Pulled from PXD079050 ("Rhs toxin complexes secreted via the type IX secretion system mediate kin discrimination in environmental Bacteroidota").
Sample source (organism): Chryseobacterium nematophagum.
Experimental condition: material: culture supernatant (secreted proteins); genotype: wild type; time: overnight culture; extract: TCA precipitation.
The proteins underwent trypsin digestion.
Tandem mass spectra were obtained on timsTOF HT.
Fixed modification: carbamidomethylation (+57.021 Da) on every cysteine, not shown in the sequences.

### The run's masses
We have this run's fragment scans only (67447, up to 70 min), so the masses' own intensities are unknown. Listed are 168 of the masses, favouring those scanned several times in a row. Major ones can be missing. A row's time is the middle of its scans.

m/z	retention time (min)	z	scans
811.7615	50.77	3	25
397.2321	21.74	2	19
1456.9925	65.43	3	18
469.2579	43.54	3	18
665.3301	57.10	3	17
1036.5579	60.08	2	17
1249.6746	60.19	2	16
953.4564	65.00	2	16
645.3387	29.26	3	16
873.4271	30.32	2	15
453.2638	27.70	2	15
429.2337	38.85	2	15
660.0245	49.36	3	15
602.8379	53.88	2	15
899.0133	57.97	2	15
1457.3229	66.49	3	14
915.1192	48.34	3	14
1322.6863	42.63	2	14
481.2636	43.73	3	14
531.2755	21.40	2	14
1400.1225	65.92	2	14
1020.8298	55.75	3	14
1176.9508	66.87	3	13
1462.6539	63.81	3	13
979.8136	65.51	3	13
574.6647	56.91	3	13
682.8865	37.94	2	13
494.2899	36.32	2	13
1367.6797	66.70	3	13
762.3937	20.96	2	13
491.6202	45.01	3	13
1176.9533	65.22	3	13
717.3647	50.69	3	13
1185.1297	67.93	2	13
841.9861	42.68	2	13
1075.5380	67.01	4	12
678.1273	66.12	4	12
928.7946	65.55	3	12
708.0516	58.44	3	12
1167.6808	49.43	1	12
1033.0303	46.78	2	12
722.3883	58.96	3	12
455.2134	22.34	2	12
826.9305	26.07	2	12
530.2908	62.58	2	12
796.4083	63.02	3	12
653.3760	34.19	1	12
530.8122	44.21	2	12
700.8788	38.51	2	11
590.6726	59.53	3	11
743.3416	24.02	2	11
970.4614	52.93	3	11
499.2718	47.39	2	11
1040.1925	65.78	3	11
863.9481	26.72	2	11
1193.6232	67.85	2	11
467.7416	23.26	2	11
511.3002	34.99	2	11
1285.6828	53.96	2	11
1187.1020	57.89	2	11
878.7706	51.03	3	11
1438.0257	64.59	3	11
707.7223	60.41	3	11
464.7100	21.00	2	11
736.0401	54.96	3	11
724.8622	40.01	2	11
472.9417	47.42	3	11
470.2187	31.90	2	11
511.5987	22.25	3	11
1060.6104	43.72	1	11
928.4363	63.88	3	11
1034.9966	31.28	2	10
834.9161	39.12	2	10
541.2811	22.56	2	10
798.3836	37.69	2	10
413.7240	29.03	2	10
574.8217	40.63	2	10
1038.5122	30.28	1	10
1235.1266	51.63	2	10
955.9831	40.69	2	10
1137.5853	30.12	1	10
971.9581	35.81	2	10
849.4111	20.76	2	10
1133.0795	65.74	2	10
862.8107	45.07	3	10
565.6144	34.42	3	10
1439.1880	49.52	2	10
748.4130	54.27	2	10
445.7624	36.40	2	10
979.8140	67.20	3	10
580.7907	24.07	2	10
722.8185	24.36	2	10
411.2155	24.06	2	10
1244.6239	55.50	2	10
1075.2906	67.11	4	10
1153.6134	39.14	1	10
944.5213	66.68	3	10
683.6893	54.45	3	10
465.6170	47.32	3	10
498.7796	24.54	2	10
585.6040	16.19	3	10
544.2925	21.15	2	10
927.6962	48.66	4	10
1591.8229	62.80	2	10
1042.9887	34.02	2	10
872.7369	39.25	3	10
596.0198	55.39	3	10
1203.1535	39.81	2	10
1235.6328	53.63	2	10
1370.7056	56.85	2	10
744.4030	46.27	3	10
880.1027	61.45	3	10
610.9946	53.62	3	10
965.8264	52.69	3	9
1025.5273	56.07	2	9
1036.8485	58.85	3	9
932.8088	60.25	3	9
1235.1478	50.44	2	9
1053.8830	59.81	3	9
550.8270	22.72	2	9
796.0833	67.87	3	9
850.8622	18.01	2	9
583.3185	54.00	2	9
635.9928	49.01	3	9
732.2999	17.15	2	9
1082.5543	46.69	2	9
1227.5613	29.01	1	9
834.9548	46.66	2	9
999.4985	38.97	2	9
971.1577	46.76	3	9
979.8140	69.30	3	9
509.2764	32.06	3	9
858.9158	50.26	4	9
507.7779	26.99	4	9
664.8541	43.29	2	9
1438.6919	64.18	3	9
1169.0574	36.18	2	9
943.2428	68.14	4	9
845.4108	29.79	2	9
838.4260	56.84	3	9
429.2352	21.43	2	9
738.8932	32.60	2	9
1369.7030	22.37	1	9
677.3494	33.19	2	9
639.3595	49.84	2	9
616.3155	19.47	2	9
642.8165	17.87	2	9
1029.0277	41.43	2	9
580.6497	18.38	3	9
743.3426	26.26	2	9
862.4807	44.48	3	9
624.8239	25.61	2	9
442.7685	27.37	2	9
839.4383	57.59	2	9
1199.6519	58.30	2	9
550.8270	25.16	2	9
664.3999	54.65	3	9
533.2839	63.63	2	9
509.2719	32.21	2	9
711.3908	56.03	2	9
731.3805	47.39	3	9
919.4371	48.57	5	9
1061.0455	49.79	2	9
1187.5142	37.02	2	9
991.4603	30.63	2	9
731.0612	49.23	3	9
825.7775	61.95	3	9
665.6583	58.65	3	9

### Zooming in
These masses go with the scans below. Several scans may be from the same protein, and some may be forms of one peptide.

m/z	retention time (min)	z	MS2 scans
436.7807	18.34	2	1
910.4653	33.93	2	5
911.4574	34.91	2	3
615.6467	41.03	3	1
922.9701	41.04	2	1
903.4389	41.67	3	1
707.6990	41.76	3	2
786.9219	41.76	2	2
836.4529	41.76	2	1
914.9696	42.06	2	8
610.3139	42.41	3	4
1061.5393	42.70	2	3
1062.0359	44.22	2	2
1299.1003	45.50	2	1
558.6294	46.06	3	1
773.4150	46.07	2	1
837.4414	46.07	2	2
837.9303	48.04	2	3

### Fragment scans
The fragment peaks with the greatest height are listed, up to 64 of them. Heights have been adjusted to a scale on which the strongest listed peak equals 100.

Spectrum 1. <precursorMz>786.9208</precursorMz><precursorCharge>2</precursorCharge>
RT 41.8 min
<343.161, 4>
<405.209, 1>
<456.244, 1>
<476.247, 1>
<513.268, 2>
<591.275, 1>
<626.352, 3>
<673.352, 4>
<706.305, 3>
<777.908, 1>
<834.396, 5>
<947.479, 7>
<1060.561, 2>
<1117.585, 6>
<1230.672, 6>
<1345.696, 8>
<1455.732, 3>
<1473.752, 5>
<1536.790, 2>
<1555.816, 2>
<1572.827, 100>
Fragment assignments:
- 405.209: y4
- 476.247: y5 +A
- 591.275: y6 +D
- 706.305: y7 +D
- 834.396: y8 +K
- 947.479: y9 +I
- 1060.561: y10 +I
- 1117.585: y11 +G
- 1230.672: y12 +L
- 1345.696: y13 +D
- 673.352: y13^2+
- 1473.752: y14 +Q
- 343.161: b3 +VQD
- 456.244: b4 +L
- 513.268: b5 +G
- 626.352: b6 +I
- 1455.732: y14-H2O
- 777.908: precursor-H2O^2+
- 1572.827: precursor
Best hit: VQDLGIIKDDASNGK
P(correct): 99%
Source protein: T9SS C-terminal target domain-containing protein (D1632_00030, A0A3M7LGI3)

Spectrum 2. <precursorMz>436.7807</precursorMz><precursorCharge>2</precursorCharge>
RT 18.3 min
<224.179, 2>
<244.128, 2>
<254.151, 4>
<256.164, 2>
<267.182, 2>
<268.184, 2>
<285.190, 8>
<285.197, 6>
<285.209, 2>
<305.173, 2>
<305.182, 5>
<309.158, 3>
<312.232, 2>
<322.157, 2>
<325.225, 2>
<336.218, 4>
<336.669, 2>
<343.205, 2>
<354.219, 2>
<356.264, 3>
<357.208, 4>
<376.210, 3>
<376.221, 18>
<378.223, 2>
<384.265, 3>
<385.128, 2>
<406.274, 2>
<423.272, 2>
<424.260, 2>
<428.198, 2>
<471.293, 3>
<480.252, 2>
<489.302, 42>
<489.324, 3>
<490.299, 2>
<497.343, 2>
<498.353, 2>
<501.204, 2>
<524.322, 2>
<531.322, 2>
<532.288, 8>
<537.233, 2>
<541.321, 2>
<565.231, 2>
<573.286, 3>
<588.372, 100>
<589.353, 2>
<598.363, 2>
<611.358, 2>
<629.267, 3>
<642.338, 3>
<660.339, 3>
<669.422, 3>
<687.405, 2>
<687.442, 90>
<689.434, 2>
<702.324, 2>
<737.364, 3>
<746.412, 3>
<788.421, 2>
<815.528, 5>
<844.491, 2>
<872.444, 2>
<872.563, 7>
Fragment assignments:
- 305.182: y3 +SAK
- 376.221: y4 +A
- 489.302: y5 +I
- 588.372: y6 +V
- 687.442: y7 +V
- 815.528: y8 +K
- 285.190: b3 +GKV
- 384.265: b4 +V
- 497.343: b5 +I
- 471.293: y5-H2O
- 669.422: y7-H2O
- 267.182: b3-H2O
- 356.264: a4
- 872.563: precursor
Best hit: GKVVIASAK
P(correct): 99%
Source protein: T9SS C-terminal target domain-containing protein (D1632_00030, A0A3M7LGI3)

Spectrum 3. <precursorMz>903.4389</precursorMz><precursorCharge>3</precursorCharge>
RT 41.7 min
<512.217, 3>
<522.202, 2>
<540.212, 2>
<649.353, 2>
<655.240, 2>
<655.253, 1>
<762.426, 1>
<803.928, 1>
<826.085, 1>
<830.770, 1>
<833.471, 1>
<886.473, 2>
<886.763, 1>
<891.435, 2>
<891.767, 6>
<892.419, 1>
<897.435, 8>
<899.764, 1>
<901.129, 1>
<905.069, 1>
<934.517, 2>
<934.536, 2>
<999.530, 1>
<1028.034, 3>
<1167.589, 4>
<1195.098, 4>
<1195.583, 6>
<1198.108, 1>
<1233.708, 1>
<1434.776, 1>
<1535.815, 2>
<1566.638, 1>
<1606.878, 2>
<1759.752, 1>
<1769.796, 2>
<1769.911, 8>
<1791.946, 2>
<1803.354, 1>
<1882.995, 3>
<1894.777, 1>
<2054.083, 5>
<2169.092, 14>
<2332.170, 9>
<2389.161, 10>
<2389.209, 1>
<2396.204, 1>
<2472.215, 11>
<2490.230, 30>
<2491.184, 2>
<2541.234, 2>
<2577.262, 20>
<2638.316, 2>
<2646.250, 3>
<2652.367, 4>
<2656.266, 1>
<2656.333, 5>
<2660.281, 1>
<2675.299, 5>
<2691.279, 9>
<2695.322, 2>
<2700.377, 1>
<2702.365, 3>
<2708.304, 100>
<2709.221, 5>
Fragment assignments:
- 1233.708: y11
- 1434.776: y13 +SN
- 1535.815: y14 +T
- 1606.878: y15 +A
- 803.928: y15^2+
- 1769.911: y16 +Y
- 1882.995: y17 +I
- 2054.083: y19 +GN
- 2169.092: y20 +D
- 2332.170: y21 +Y
- 2389.161: y22 +G
- 1195.098: y22^2+
- 2490.230: y23 +T
- 2577.262: y24 +S
- 540.212: b5
- 655.240: b6 +D
- 2472.215: y23-H2O
- 522.202: b5-H2O
- 512.217: a5
- 897.435: precursor-H2O^3+
- 2708.304: precursor
Best hit: MSTGYDGNIYATSNAGNQFLQISKK
P(correct): 99%
Source protein: T9SS C-terminal target domain-containing protein (D1632_00030, A0A3M7LGI3)

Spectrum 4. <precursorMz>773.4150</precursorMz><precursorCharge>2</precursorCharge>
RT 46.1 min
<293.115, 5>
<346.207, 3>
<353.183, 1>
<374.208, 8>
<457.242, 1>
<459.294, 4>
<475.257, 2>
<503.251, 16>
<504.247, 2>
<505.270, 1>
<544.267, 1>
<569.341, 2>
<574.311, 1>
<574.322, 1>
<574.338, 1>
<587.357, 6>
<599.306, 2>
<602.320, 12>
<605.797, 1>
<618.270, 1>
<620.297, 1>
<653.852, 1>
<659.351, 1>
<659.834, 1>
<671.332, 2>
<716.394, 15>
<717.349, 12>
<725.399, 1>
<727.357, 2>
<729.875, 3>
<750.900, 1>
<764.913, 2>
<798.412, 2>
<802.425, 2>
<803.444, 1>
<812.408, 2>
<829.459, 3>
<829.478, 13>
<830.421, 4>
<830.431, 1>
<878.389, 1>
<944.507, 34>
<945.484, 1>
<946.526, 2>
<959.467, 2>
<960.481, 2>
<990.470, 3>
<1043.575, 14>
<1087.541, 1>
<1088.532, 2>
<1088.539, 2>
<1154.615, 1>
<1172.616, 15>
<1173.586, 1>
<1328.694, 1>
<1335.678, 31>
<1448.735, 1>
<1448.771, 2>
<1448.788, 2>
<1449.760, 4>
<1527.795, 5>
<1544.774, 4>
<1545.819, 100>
Fragment assignments:
- 346.207: y3 +QAK
- 459.294: y4 +L
- 587.357: y5 +Q
- 716.394: y6 +E
- 829.478: y7 +I
- 944.507: y8 +D
- 1043.575: y9 +V
- 1172.616: y10 +E
- 1335.678: y11 +Y
- 1448.771: y12 +L
- 374.208: b3 +PLY
- 503.251: b4 +E
- 602.320: b5 +V
- 717.349: b6 +D
- 830.431: b7 +I
- 959.467: b8 +E
- 1087.541: b9 +Q
- 1154.615: y10-H2O
- 659.834: y11-NH3^2+
- 475.257: a4
- 574.322: a5
- 1545.819: precursor
- 293.115: int. YE
- 505.270: int. LYEV
Best hit: PLYEVDIEQLQAK
P(correct): 99%
Source protein: T9SS C-terminal target domain-containing protein (D1632_00030, A0A3M7LGI3)

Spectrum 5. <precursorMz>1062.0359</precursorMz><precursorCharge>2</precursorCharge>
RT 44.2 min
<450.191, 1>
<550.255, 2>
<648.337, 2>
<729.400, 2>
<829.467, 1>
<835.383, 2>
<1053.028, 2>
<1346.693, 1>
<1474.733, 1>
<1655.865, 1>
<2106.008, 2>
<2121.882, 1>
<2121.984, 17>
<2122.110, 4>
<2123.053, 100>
Fragment assignments:
- 835.383: y8
- 1346.693: y13
- 1474.733: y14 +Q
- 450.191: b4
- 648.337: b6 +VV
- 1655.865: y16-NH3
- 1053.028: precursor-NH3^2+
Best hit: GTQYVVQDLGIIKDDASN(deam)GK via the M+1 peak
P(correct): 55%
Lower-ranked matches: none of these 45%
Source protein: T9SS C-terminal target domain-containing protein (D1632_00030, A0A3M7LGI3), if the peptide is right

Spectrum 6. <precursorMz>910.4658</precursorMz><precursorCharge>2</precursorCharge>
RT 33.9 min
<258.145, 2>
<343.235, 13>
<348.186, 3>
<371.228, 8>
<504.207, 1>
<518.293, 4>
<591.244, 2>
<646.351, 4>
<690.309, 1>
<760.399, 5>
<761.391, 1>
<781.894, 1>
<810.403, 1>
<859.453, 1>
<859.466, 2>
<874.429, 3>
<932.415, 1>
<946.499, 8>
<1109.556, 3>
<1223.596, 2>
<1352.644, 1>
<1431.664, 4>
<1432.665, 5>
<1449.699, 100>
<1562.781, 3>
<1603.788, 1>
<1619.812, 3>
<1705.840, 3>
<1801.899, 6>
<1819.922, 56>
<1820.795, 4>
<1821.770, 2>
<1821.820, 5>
Fragment assignments:
- 348.186: y3 +NSK
- 518.293: y5 +AV
- 646.351: y7 +GA
- 760.399: y8 +N
- 859.466: y9 +V
- 946.499: y10 +S
- 1109.556: y11 +Y
- 1223.596: y12 +N
- 1352.644: y13 +E
- 1449.699: y14 +P
- 1562.781: y15 +I
- 781.894: y15^2+
- 1619.812: y16 +G
- 810.403: y16^2+
- 258.145: b3 +ISG
- 371.228: b4 +I
- 874.429: b8
- 1432.665: y14-NH3
- 343.235: a4
- 1819.922: precursor
- 504.207: int. PENY
- 591.244: int. PENYS
- 690.309: int. PENYSV
Best hit: ISGIPENYSVNGAAVNSK
P(correct): 99%
Source protein: T9SS C-terminal target domain-containing protein (D1632_00030, A0A3M7LGI3)

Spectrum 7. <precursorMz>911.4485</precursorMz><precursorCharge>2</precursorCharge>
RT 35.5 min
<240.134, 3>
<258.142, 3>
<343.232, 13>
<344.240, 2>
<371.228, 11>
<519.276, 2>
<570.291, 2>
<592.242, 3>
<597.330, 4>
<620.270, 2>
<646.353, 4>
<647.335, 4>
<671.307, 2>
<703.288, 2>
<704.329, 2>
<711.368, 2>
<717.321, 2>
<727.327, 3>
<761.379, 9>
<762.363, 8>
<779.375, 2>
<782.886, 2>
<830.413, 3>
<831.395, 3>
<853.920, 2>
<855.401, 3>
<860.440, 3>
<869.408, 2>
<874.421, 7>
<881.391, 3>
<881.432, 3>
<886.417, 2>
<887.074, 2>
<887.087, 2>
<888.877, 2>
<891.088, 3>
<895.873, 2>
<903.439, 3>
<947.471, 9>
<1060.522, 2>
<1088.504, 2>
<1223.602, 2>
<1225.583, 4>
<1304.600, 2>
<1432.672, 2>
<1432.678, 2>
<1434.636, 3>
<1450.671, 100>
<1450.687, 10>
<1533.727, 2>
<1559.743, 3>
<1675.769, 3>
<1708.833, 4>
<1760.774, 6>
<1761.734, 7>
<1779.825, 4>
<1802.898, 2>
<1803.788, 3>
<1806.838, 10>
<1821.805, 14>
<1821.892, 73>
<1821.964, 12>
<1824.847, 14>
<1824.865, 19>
Fragment assignments:
- 519.276: y5
- 647.335: y7 +GA
- 761.379: y8 +N
- 860.440: y9 +V
- 947.471: y10 +S
- 1450.687: y14
- 258.142: b3 +ISG
- 371.228: b4 +I
- 597.330: b6 +PE
- 711.368: b7 +N
- 874.421: b8 +Y
- 1060.522: b10 +SV
- 1432.672: y14-H2O
- 717.321: y14-NH3^2+
- 240.134: b3-H2O
- 343.232: a4
Best hit: ISGIPENYSVNGAAVN(deam)SK via the M+1 peak
P(correct): 80%
Lower-ranked matches: ISGIPENYSVN(deam)GAAVN(deam)SK 10%; none of these 10%
Source protein: T9SS C-terminal target domain-containing protein (D1632_00030, A0A3M7LGI3)

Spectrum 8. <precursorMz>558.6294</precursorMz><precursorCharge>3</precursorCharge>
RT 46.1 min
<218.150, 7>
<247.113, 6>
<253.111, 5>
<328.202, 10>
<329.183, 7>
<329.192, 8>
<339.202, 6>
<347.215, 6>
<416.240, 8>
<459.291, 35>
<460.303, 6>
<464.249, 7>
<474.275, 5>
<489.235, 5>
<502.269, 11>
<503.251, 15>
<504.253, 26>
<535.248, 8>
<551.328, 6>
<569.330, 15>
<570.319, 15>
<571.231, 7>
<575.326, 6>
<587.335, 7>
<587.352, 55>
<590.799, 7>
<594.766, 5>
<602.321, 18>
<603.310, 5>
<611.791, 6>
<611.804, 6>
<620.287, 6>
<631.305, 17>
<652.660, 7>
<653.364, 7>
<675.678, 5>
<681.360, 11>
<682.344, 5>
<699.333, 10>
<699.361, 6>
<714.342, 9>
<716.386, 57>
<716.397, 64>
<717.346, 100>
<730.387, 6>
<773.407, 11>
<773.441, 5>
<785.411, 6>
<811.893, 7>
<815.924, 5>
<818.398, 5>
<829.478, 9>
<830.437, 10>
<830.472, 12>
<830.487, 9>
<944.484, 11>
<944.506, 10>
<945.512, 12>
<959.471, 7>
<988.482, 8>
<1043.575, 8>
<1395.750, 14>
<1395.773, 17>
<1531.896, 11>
Relative to scan 4, this peptide measures about 128.05 Da heavier. The peaks in common include that scan's y4, y5, y6, y7, y8 and y9. Moved by the same mass: scan 4's b3 to 502.269 (b5 here), b4 to 631.305 (b6 here), b5 to 730.387 (b7 here).
Fragment assignments:
- 218.150: y2 +AK
- 459.291: y4 +LQ
- 587.352: y5 +Q
- 716.397: y6 +E
- 829.478: y7 +I
- 944.506: y8 +D
- 1043.575: y9 +V
- 773.407: y13^2+
- 339.202: b4
- 502.269: b5 +Y
- 631.305: b6 +E
- 730.387: b7 +V
- 329.183: y3-NH3
- 570.319: y5-NH3
- 699.361: y6-NH3
- 464.249: y8-NH3^2+
- 716.386: y12-NH3^2+
- 474.275: a5
- 603.310: a6
- 503.251: int. PLYE
- 602.321: int. PLYEV
- 717.346: int. PLYEVD
- 830.487: y7 isotope
- 945.512: y8 isotope
Best hit: GAPLYEVDIEQLQAK
P(correct): 99%
Source protein: T9SS C-terminal target domain-containing protein (D1632_00030, A0A3M7LGI3)

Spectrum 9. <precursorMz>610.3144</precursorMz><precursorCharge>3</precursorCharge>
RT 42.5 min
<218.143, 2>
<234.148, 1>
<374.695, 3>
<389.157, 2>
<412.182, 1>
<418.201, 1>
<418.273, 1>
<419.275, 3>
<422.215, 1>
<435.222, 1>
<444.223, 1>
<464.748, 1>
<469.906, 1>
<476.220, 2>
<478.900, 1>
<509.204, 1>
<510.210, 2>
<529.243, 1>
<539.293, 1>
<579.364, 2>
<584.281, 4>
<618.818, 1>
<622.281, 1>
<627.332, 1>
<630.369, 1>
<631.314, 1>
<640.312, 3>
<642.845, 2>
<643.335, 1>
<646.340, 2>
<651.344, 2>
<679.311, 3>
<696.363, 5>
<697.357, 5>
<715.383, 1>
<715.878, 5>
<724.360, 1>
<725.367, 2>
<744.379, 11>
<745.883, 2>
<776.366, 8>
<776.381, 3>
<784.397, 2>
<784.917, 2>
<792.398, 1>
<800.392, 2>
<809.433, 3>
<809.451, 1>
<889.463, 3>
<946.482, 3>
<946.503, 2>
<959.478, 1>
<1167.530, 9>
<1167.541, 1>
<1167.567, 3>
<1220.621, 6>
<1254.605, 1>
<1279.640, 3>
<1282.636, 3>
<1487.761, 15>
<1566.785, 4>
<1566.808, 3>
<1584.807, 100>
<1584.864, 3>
Fragment assignments:
- 234.148: y2 +SK
- 418.273: y4 +LA
- 696.363: y6 +YD
- 809.433: y7 +I
- 946.503: y8 +H
- 651.344: y11^2+ +QNL
- 715.878: y12^2+ +E
- 1487.761: y13 +G
- 744.379: y13^2+
- 1584.807: y14 +P
- 464.748: y8-H2O^2+
- 642.845: y11-NH3^2+
- 1566.785: y14-H2O
- 784.397: y14-NH3^2+
- 1279.640: b11-NH3
- 640.312: b11-NH3^2+
- 529.243: int. HIYD
Best hit: MLPGEQNLHIYDLASK
P(correct): 99%
Source protein: T9SS C-terminal target domain-containing protein (D1632_00030, A0A3M7LGI3)

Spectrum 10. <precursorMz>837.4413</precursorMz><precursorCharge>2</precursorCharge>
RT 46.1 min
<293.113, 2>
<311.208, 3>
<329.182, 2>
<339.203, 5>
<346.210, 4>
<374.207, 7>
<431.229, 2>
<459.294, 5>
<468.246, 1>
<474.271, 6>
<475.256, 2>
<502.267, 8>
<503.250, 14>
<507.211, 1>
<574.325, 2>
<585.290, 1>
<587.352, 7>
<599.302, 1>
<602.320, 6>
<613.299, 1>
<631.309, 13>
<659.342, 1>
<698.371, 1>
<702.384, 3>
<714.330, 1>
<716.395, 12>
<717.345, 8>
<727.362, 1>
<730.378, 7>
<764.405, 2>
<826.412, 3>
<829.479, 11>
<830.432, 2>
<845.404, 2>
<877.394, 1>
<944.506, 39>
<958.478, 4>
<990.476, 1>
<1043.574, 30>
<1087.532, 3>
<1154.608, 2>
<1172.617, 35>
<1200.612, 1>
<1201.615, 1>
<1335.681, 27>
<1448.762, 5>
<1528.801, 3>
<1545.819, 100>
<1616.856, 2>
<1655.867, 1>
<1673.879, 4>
Same neutral mass as scan 8, in a different charge state and at about the same time. Recurring here: that scan's b6, b7, y4, y5, y6, y7, y8 and y9.
Fragment assignments:
- 346.210: y3 +QAK
- 459.294: y4 +L
- 587.352: y5 +Q
- 716.395: y6 +E
- 829.479: y7 +I
- 944.506: y8 +D
- 1043.574: y9 +V
- 1172.617: y10 +E
- 1335.681: y11 +Y
- 1448.762: y12 +L
- 1545.819: y13 +P
- 1616.856: y14 +A
- 339.203: b4
- 502.267: b5 +Y
- 631.309: b6 +E
- 730.378: b7 +V
- 845.404: b8 +D
- 1087.532: b10 +IE
- 329.182: y3-NH3
- 1154.608: y10-H2O
- 659.342: y11-H2O^2+
- 1528.801: y13-NH3
- 764.405: y13-H2O^2+
- 613.299: b6-H2O
- 311.208: a4
- 474.271: a5
- 702.384: a7
- 1673.879: precursor
- 293.113: int. YE
- 374.207: int. PLY
- 503.250: int. PLYE
- 507.211: int. YEVD
- 602.320: int. PLYEV
- 717.345: int. PLYEVD
Best hit: GAPLYEVDIEQLQAK
P(correct): 99%
Source protein: T9SS C-terminal target domain-containing protein (D1632_00030, A0A3M7LGI3)

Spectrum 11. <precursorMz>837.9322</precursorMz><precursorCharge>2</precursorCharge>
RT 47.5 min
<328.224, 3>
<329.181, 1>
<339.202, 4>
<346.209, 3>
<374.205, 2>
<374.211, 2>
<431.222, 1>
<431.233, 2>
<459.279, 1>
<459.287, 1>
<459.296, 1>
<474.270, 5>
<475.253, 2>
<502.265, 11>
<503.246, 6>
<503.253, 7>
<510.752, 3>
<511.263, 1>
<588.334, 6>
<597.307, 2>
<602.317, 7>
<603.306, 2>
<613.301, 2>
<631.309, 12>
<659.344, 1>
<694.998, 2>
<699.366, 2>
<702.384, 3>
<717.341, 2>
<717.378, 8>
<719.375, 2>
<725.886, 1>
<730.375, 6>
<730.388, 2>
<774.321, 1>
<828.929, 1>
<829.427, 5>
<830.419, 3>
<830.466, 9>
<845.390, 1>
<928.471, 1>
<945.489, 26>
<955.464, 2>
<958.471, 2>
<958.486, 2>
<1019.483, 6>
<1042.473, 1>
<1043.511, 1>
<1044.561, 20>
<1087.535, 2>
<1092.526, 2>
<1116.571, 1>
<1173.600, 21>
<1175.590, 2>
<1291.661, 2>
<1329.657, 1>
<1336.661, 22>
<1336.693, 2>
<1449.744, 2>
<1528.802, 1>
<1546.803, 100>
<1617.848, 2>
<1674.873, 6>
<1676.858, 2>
Relative to scan 10, the neutral mass is about 0.98 Da heavier. The peaks in common include that scan's b4, b5, b6, b7, b8, b10, y3 and y4. Shifted by that mass: scan 10's y5 to 588.334, y6 to 717.378, y7 to 830.466, y8 to 945.489, y9 to 1044.561.
Fragment assignments:
- 346.209: y3 +QAK
- 459.296: y4 +L
- 588.334: y5 +Q(deam)
- 717.378: y6 +E
- 830.466: y7 +I
- 945.489: y8 +D
- 1044.561: y9 +V
- 1173.600: y10 +E
- 1336.661: y11 +Y
- 1449.744: y12 +L
- 1546.803: y13 +P
- 1617.848: y14 +A
- 339.202: b4
- 502.265: b5 +Y
- 631.309: b6 +E
- 730.375: b7 +V
- 845.390: b8 +D
- 958.486: b9 +I
- 1087.535: b10 +E
- 1329.657: b12 +Q(deam)L
- 329.181: y3-NH3
- 699.366: y6-H2O
- 928.471: y8-NH3
- 1528.802: y13-H2O
- 613.301: b6-H2O
- 474.270: a5
- 702.384: a7
- 828.929: precursor-H2O^2+
- 829.427: precursor-NH3^2+
- 374.205: int. PLY
- 503.253: int. PLYE
- 602.317: int. PLYEV
- 717.341: int. PLYEVD
Best hit: GAPLYEVDIEQ(deam)LQAK
P(correct): 99%
Source protein: T9SS C-terminal target domain-containing protein (D1632_00030, A0A3M7LGI3)

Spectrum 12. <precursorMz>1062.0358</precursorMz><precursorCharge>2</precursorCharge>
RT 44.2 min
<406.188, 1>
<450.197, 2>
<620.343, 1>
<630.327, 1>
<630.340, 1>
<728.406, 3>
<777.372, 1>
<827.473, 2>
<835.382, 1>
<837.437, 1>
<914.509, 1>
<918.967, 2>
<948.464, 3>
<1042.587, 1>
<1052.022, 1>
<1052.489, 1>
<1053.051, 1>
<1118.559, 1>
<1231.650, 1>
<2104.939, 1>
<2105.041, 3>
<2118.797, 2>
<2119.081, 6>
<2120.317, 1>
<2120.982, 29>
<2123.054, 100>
Fragment assignments:
- 406.188: y4
- 835.382: y8
- 948.464: y9 +I
- 1118.559: y11 +GI
- 1231.650: y12 +L
- 837.437: y16^2+
- 918.967: y17^2+ +Y
- 450.197: b4
- 777.372: b7 +VVQ(deam)
- 630.327: b6-H2O
- 2123.054: precursor
Best hit: GTQYVVQ(deam)DLGIIKDDASN(deam)GK
P(correct): 90%
Source protein: T9SS C-terminal target domain-containing protein (D1632_00030, A0A3M7LGI3)

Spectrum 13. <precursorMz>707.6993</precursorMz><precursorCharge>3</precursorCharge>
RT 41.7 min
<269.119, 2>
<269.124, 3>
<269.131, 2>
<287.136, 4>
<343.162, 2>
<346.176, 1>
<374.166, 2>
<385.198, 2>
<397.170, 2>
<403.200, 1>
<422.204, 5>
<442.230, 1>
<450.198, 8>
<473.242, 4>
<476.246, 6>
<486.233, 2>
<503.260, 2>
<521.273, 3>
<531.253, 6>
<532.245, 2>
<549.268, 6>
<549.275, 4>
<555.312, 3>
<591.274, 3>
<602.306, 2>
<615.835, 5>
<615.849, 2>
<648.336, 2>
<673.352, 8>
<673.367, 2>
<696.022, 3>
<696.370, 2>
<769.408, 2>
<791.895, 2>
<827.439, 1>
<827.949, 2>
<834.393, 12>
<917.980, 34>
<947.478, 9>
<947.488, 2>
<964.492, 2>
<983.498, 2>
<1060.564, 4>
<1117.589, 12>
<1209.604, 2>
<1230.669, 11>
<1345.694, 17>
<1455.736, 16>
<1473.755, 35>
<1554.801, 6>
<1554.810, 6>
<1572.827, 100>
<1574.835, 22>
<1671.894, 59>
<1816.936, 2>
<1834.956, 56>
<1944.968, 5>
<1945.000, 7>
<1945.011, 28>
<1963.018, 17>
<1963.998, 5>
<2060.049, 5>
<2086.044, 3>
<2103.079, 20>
Relative to scan 1, the neutral mass is about 548.25 Da heavier. The peaks in common include that scan's y8, y9, y10, y11, y12, y13, y13^2+ and y14.
Fragment assignments:
- 476.246: y5
- 591.274: y6 +D
- 834.393: y8 +KD
- 947.478: y9 +I
- 1060.564: y10 +I
- 1117.589: y11 +G
- 1230.669: y12 +L
- 615.835: y12^2+
- 1345.694: y13 +D
- 673.352: y13^2+
- 1473.755: y14 +Q
- 1572.827: y15 +V
- 1671.894: y16 +V
- 1834.956: y17 +Y
- 917.980: y17^2+
- 1963.018: y18 +Q
- 287.136: b3 +GTQ
- 450.198: b4 +Y
- 549.268: b5 +V
- 648.336: b6 +V
- 1455.736: y14-H2O
- 1554.810: y15-H2O
- 827.439: y16-H2O^2+
- 1816.936: y17-H2O
- 1945.000: y18-H2O
- 269.124: b3-H2O
- 531.253: b5-H2O
- 532.245: b5-NH3
- 422.204: a4
- 521.273: a5
- 343.162: int. VQD
- 442.230: int. VVQD
Best hit: GTQYVVQDLGIIKDDASNGK
P(correct): 99%
Source protein: T9SS C-terminal target domain-containing protein (D1632_00030, A0A3M7LGI3)

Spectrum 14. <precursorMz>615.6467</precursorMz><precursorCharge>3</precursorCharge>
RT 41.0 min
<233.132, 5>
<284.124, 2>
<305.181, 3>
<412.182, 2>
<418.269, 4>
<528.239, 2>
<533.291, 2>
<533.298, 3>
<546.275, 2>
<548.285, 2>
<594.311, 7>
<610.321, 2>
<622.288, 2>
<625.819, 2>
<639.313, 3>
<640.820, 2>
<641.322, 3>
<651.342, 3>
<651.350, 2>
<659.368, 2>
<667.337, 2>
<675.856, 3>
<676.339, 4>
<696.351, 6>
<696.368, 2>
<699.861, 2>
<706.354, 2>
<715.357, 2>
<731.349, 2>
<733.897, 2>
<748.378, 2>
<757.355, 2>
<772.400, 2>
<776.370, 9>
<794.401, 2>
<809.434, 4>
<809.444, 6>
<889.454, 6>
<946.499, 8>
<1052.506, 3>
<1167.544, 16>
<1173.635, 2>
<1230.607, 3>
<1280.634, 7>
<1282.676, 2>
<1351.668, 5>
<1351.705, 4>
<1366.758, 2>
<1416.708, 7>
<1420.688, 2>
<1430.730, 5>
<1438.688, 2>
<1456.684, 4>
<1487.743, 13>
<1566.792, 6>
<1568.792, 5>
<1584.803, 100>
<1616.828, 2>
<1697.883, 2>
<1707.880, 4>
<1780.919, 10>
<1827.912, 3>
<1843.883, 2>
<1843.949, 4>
Relative to scan 9, this peptide measures about 16.00 Da heavier. Shared peaks include that scan's y4, y6, y7, y8, y11^2+, y13 and y14.
Fragment assignments:
- 305.181: y3 +ASK
- 418.269: y4 +L
- 533.291: y5 +D
- 696.351: y6 +Y
- 809.444: y7 +I
- 946.499: y8 +H
- 1173.635: y10 +NL
- 651.342: y11^2+ +Q
- 1430.730: y12 +E
- 1487.743: y13 +G
- 1584.803: y14 +P
- 1697.883: y15 +L
- 1566.792: y14-H2O
- 233.132: a2
- 594.311: precursor-CH4SO^3+
- 284.124: int. PGE
- 412.182: int. PGEQ
- 639.313: int. PGEQNL
Best hit: M(ox)LPGEQNLHIYDLASK
P(correct): 99%
Source protein: T9SS C-terminal target domain-containing protein (D1632_00030, A0A3M7LGI3)

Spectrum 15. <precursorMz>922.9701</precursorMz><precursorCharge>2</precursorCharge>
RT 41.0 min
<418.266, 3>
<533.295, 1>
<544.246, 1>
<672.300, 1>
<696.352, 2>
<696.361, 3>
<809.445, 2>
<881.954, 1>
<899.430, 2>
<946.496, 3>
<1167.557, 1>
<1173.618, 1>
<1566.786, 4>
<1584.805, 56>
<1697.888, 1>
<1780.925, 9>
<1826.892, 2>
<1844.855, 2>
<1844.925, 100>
Same neutral mass as scan 14, in a different charge state and at about the same time. Recurring here: scan 14's y4, y5, y6, y7, y8, y10, y14 and y15.
Fragment assignments:
- 418.266: y4
- 533.295: y5 +D
- 696.352: y6 +Y
- 809.445: y7 +I
- 946.496: y8 +H
- 1173.618: y10 +NL
- 1584.805: y14
- 1697.888: y15 +L
- 544.246: b5
- 672.300: b6 +Q
- 899.430: b8 +NL
- 1566.786: y14-H2O
- 1844.925: precursor
Best hit: M(ox)LPGEQNLHIYDLASK
P(correct): 99%
Source protein: T9SS C-terminal target domain-containing protein (D1632_00030, A0A3M7LGI3)

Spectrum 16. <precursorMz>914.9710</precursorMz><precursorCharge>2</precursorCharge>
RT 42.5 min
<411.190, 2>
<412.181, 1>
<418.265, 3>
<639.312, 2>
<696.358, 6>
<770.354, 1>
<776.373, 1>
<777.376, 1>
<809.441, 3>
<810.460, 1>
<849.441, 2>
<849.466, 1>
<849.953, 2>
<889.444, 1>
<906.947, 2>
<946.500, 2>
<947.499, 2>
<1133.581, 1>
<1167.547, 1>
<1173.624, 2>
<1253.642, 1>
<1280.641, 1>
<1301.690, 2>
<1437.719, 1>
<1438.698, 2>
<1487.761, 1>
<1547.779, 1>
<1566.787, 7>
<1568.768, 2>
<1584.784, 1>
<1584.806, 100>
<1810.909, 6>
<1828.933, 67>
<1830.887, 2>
Same neutral mass as scan 9, in a different charge state and at about the same time. Recurring here: that scan's y4, y6, y7, y8, y13 and y14.
Fragment assignments:
- 418.265: y4
- 696.358: y6 +YD
- 809.441: y7 +I
- 946.500: y8 +H
- 1173.624: y10 +NL
- 1301.690: y11 +Q
- 1487.761: y13 +GE
- 1584.806: y14 +P
- 849.441: y15^2+ +L
- 770.354: b7
- 1133.581: b10 +LHI
- 1566.787: y14-H2O
- 1828.933: precursor
- 412.181: int. PGEQ
- 639.312: int. PGEQNL
- 947.499: y8 isotope
Best hit: MLPGEQNLHIYDLASK
P(correct): 99%
Source protein: T9SS C-terminal target domain-containing protein (D1632_00030, A0A3M7LGI3)

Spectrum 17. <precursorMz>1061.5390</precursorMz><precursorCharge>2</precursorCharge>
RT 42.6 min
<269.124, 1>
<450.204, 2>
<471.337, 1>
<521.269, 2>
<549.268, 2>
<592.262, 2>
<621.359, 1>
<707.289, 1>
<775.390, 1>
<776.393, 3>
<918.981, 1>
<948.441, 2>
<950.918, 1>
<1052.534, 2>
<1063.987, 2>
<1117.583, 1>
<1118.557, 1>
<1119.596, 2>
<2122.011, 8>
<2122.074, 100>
Compared with scan 12, this peptide measures about 0.99 Da lighter. Shared peaks include that scan's b4 and y11. Moved by the same mass: that scan's b7 to 776.393.
Fragment assignments:
- 592.262: y6
- 707.289: y7 +D
- 1118.557: y11
- 450.204: b4
- 549.268: b5 +V
- 776.393: b7 +VQ
- 269.124: b3-H2O
- 1052.534: precursor-H2O^2+
- 2122.074: precursor
Best hit: GTQYVVQDLGIIKDDASN(deam)GK
P(correct): 70%
Lower-ranked matches: none of these 30%
Source protein: T9SS C-terminal target domain-containing protein (D1632_00030, A0A3M7LGI3), if the peptide is right

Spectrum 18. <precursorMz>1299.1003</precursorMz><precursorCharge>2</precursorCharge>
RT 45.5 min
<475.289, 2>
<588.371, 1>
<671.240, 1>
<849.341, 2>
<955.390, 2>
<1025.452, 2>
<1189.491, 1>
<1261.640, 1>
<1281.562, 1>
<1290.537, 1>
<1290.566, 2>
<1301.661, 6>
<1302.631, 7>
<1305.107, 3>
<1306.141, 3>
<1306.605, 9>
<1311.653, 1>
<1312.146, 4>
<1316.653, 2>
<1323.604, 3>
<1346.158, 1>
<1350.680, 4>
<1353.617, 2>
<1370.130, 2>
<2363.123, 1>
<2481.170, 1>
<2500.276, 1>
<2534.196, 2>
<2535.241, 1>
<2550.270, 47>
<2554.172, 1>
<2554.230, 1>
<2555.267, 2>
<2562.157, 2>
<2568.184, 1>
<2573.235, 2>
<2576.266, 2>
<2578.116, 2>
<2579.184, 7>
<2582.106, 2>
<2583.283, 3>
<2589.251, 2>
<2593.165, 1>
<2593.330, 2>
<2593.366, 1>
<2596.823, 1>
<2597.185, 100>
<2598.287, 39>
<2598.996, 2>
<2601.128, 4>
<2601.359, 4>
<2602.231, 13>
Fragment assignments:
- 475.289: y4
- 588.371: y5 +L
- 2363.123: y22
- 671.240: b6
- 955.390: b9 +GNI
- 1189.491: b11 +YA
- 1290.537: b12 +T
- 2597.185: precursor
Best hit: M(ox)STGYDGNIYATSNAGNQ(deam)FLQISK
P(correct): 30%
Lower-ranked matches: M(ox)STGYDGNIYATSNAGN(deam)QFLQISK 30%; M(ox)STGYDGNIYATSN(deam)AGNQFLQISK 20%; M(ox)STGYDGNIYATSNAGNQFLQISK via the M+1 peak 5%; none of these 15%
Source protein: T9SS C-terminal target domain-containing protein (D1632_00030, A0A3M7LGI3)

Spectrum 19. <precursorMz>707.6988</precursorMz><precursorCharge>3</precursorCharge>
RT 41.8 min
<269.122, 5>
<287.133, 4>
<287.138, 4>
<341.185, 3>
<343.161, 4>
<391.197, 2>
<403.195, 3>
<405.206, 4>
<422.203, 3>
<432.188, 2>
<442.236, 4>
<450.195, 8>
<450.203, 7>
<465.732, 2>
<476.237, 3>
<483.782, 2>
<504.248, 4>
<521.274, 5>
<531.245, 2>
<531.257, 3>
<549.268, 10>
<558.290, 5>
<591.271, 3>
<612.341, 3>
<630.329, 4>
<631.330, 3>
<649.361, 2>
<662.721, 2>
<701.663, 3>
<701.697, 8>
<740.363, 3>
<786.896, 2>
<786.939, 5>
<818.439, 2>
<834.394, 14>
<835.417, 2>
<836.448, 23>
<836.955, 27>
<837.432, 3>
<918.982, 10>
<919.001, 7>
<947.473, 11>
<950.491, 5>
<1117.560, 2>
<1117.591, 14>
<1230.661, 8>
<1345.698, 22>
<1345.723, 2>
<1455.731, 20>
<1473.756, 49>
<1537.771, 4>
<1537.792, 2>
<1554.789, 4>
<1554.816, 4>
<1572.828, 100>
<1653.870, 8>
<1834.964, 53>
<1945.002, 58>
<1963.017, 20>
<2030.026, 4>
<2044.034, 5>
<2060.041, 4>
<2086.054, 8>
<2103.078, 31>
The same precursor as scan 13 and at about the same time. The peaks in common include scan 13's y9, y11, y12, y13, y14, y15, y17 and y18.
Fragment assignments:
- 405.206: y4
- 591.271: y6 +DA
- 834.394: y8 +KD
- 947.473: y9 +I
- 1117.591: y11 +GI
- 1230.661: y12 +L
- 1345.698: y13 +D
- 1473.756: y14 +Q
- 1572.828: y15 +V
- 836.448: y16^2+ +V
- 1834.964: y17 +Y
- 1963.017: y18 +Q
- 287.133: b3 +GTQ
- 450.195: b4 +Y
- 549.268: b5 +V
- 465.732: y9-NH3^2+
- 1455.731: y14-H2O
- 1554.816: y15-H2O
- 1653.870: y16-H2O
- 1945.002: y18-H2O
- 269.122: b3-H2O
- 432.188: b4-H2O
- 531.257: b5-H2O
- 630.329: b6-H2O
- 950.491: b18-H2O^2+
- 422.203: a4
- 521.274: a5
- 701.697: precursor-H2O^3+
- 343.161: int. VQD
- 391.197: int. QYV
- 631.330: b6-H2O isotope
- 836.955: y16^2+ isotope
Best hit: GTQYVVQDLGIIKDDASNGK
P(correct): 99%
Source protein: T9SS C-terminal target domain-containing protein (D1632_00030, A0A3M7LGI3)

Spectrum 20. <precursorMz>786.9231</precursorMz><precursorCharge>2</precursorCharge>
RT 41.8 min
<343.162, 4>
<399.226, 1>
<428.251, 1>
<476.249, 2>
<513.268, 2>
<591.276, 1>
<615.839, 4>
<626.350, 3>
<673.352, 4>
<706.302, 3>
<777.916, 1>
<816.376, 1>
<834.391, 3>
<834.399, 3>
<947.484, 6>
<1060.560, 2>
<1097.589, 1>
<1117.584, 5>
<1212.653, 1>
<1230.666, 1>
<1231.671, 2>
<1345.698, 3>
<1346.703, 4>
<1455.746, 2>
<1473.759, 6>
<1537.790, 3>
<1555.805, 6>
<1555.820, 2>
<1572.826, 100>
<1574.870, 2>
The same precursor as scan 1 and at about the same time. Recurring here: that scan's y8, y9, y10, y11, y12, y13, y13^2+ and y14.
Fragment assignments:
- 476.249: y5
- 591.276: y6 +D
- 706.302: y7 +D
- 834.399: y8 +K
- 947.484: y9 +I
- 1060.560: y10 +I
- 1117.584: y11 +G
- 1230.666: y12 +L
- 615.839: y12^2+
- 1345.698: y13 +D
- 673.352: y13^2+
- 1473.759: y14 +Q
- 343.162: b3 +VQD
- 513.268: b5 +LG
- 626.350: b6 +I
- 1097.589: b10
- 816.376: y8-H2O
- 1212.653: y12-H2O
- 1455.746: y14-H2O
- 777.916: precursor-H2O^2+
- 1572.826: precursor
- 399.226: int. DLGI
- 1231.671: y12 isotope
- 1346.703: y13 isotope
Best hit: VQDLGIIKDDASNGK
P(correct): 99%
Source protein: T9SS C-terminal target domain-containing protein (D1632_00030, A0A3M7LGI3)

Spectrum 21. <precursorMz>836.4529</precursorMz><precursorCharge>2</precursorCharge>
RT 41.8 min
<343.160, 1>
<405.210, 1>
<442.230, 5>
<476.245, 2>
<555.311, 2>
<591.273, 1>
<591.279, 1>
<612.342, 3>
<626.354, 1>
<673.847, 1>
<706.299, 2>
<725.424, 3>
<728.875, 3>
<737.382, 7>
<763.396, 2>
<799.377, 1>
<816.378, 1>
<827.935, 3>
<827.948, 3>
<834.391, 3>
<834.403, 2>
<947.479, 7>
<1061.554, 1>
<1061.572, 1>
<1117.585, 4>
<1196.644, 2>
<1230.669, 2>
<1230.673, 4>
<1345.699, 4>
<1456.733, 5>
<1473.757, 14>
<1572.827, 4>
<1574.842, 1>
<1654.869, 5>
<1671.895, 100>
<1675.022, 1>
Relative to scan 20, this peptide measures about 99.06 Da heavier. The peaks in common include that scan's y6, y7, y8, y9, y11, y12, y13 and y14. Shifted by that mass: scan 20's b3 to 442.230 (b4 here), b5 to 612.342 (b6 here), b6 to 725.424 (b7 here), b10 to 1196.644 (b11 here).
Fragment assignments:
- 405.210: y4
- 476.245: y5 +A
- 591.273: y6 +D
- 706.299: y7 +D
- 834.391: y8 +K
- 947.479: y9 +I
- 1117.585: y11 +GI
- 1230.669: y12 +L
- 1345.699: y13 +D
- 1473.757: y14 +Q
- 737.382: y14^2+
- 1572.827: y15 +V
- 442.230: b4
- 555.311: b5 +L
- 612.342: b6 +G
- 725.424: b7 +I
- 1196.644: b11
- 763.396: b15^2+
- 816.378: y8-H2O
- 1456.733: y14-NH3
- 728.875: y14-NH3^2+
- 827.935: precursor-NH3^2+
- 1671.895: precursor
- 343.160: int. VQD
Best hit: VVQDLGIIKDDASNGK
P(correct): 99%
Source protein: T9SS C-terminal target domain-containing protein (D1632_00030, A0A3M7LGI3)

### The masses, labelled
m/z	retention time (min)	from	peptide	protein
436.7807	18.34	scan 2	GKVVIASAK	T9SS C-terminal target domain-containing protein (A0A3M7LGI3)
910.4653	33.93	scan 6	ISGIPENYSVNGAAVNSK	T9SS C-terminal target domain-containing protein (A0A3M7LGI3)
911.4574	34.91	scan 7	ISGIPENYSVNGAAVN(deam)SK via the M+1 peak (modification uncertain)	T9SS C-terminal target domain-containing protein (A0A3M7LGI3)
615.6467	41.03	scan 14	M(ox)LPGEQNLHIYDLASK	T9SS C-terminal target domain-containing protein (A0A3M7LGI3)
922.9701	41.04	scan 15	M(ox)LPGEQNLHIYDLASK	T9SS C-terminal target domain-containing protein (A0A3M7LGI3)
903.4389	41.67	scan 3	MSTGYDGNIYATSNAGNQFLQISKK	T9SS C-terminal target domain-containing protein (A0A3M7LGI3)
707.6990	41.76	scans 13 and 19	GTQYVVQDLGIIKDDASNGK	T9SS C-terminal target domain-containing protein (A0A3M7LGI3)
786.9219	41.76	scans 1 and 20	VQDLGIIKDDASNGK	T9SS C-terminal target domain-containing protein (A0A3M7LGI3)
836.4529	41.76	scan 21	VVQDLGIIKDDASNGK	T9SS C-terminal target domain-containing protein (A0A3M7LGI3)
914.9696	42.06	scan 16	MLPGEQNLHIYDLASK	T9SS C-terminal target domain-containing protein (A0A3M7LGI3)
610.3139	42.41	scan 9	MLPGEQNLHIYDLASK	T9SS C-terminal target domain-containing protein (A0A3M7LGI3)
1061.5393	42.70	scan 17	GTQYVVQDLGIIKDDASN(deam)GK (uncertain)	T9SS C-terminal target domain-containing protein (A0A3M7LGI3), if the peptide is right
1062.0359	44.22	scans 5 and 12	GTQYVVQ(deam)DLGIIKDDASN(deam)GK	T9SS C-terminal target domain-containing protein (A0A3M7LGI3)
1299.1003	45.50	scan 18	M(ox)STGYDGNIYATSNAGNQ(deam)FLQISK (modification uncertain)	T9SS C-terminal target domain-containing protein (A0A3M7LGI3)
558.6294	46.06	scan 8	GAPLYEVDIEQLQAK	T9SS C-terminal target domain-containing protein (A0A3M7LGI3)
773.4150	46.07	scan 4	PLYEVDIEQLQAK	T9SS C-terminal target domain-containing protein (A0A3M7LGI3)
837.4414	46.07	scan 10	GAPLYEVDIEQLQAK	T9SS C-terminal target domain-containing protein (A0A3M7LGI3)
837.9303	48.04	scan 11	GAPLYEVDIEQ(deam)LQAK	T9SS C-terminal target domain-containing protein (A0A3M7LGI3)

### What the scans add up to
- Scans 1, 2, 3, 4, 6, 7, 8, 9, 10, 11, 12, 13, 14, 15, 16, 18, 19, 20 and 21: 10 peptides of T9SS C-terminal target domain-containing protein (D1632_00030, A0A3M7LGI3). These scans cover residues 140-184 and 231-288 of its 388 residues. Scans 5 and 17 may belong here too.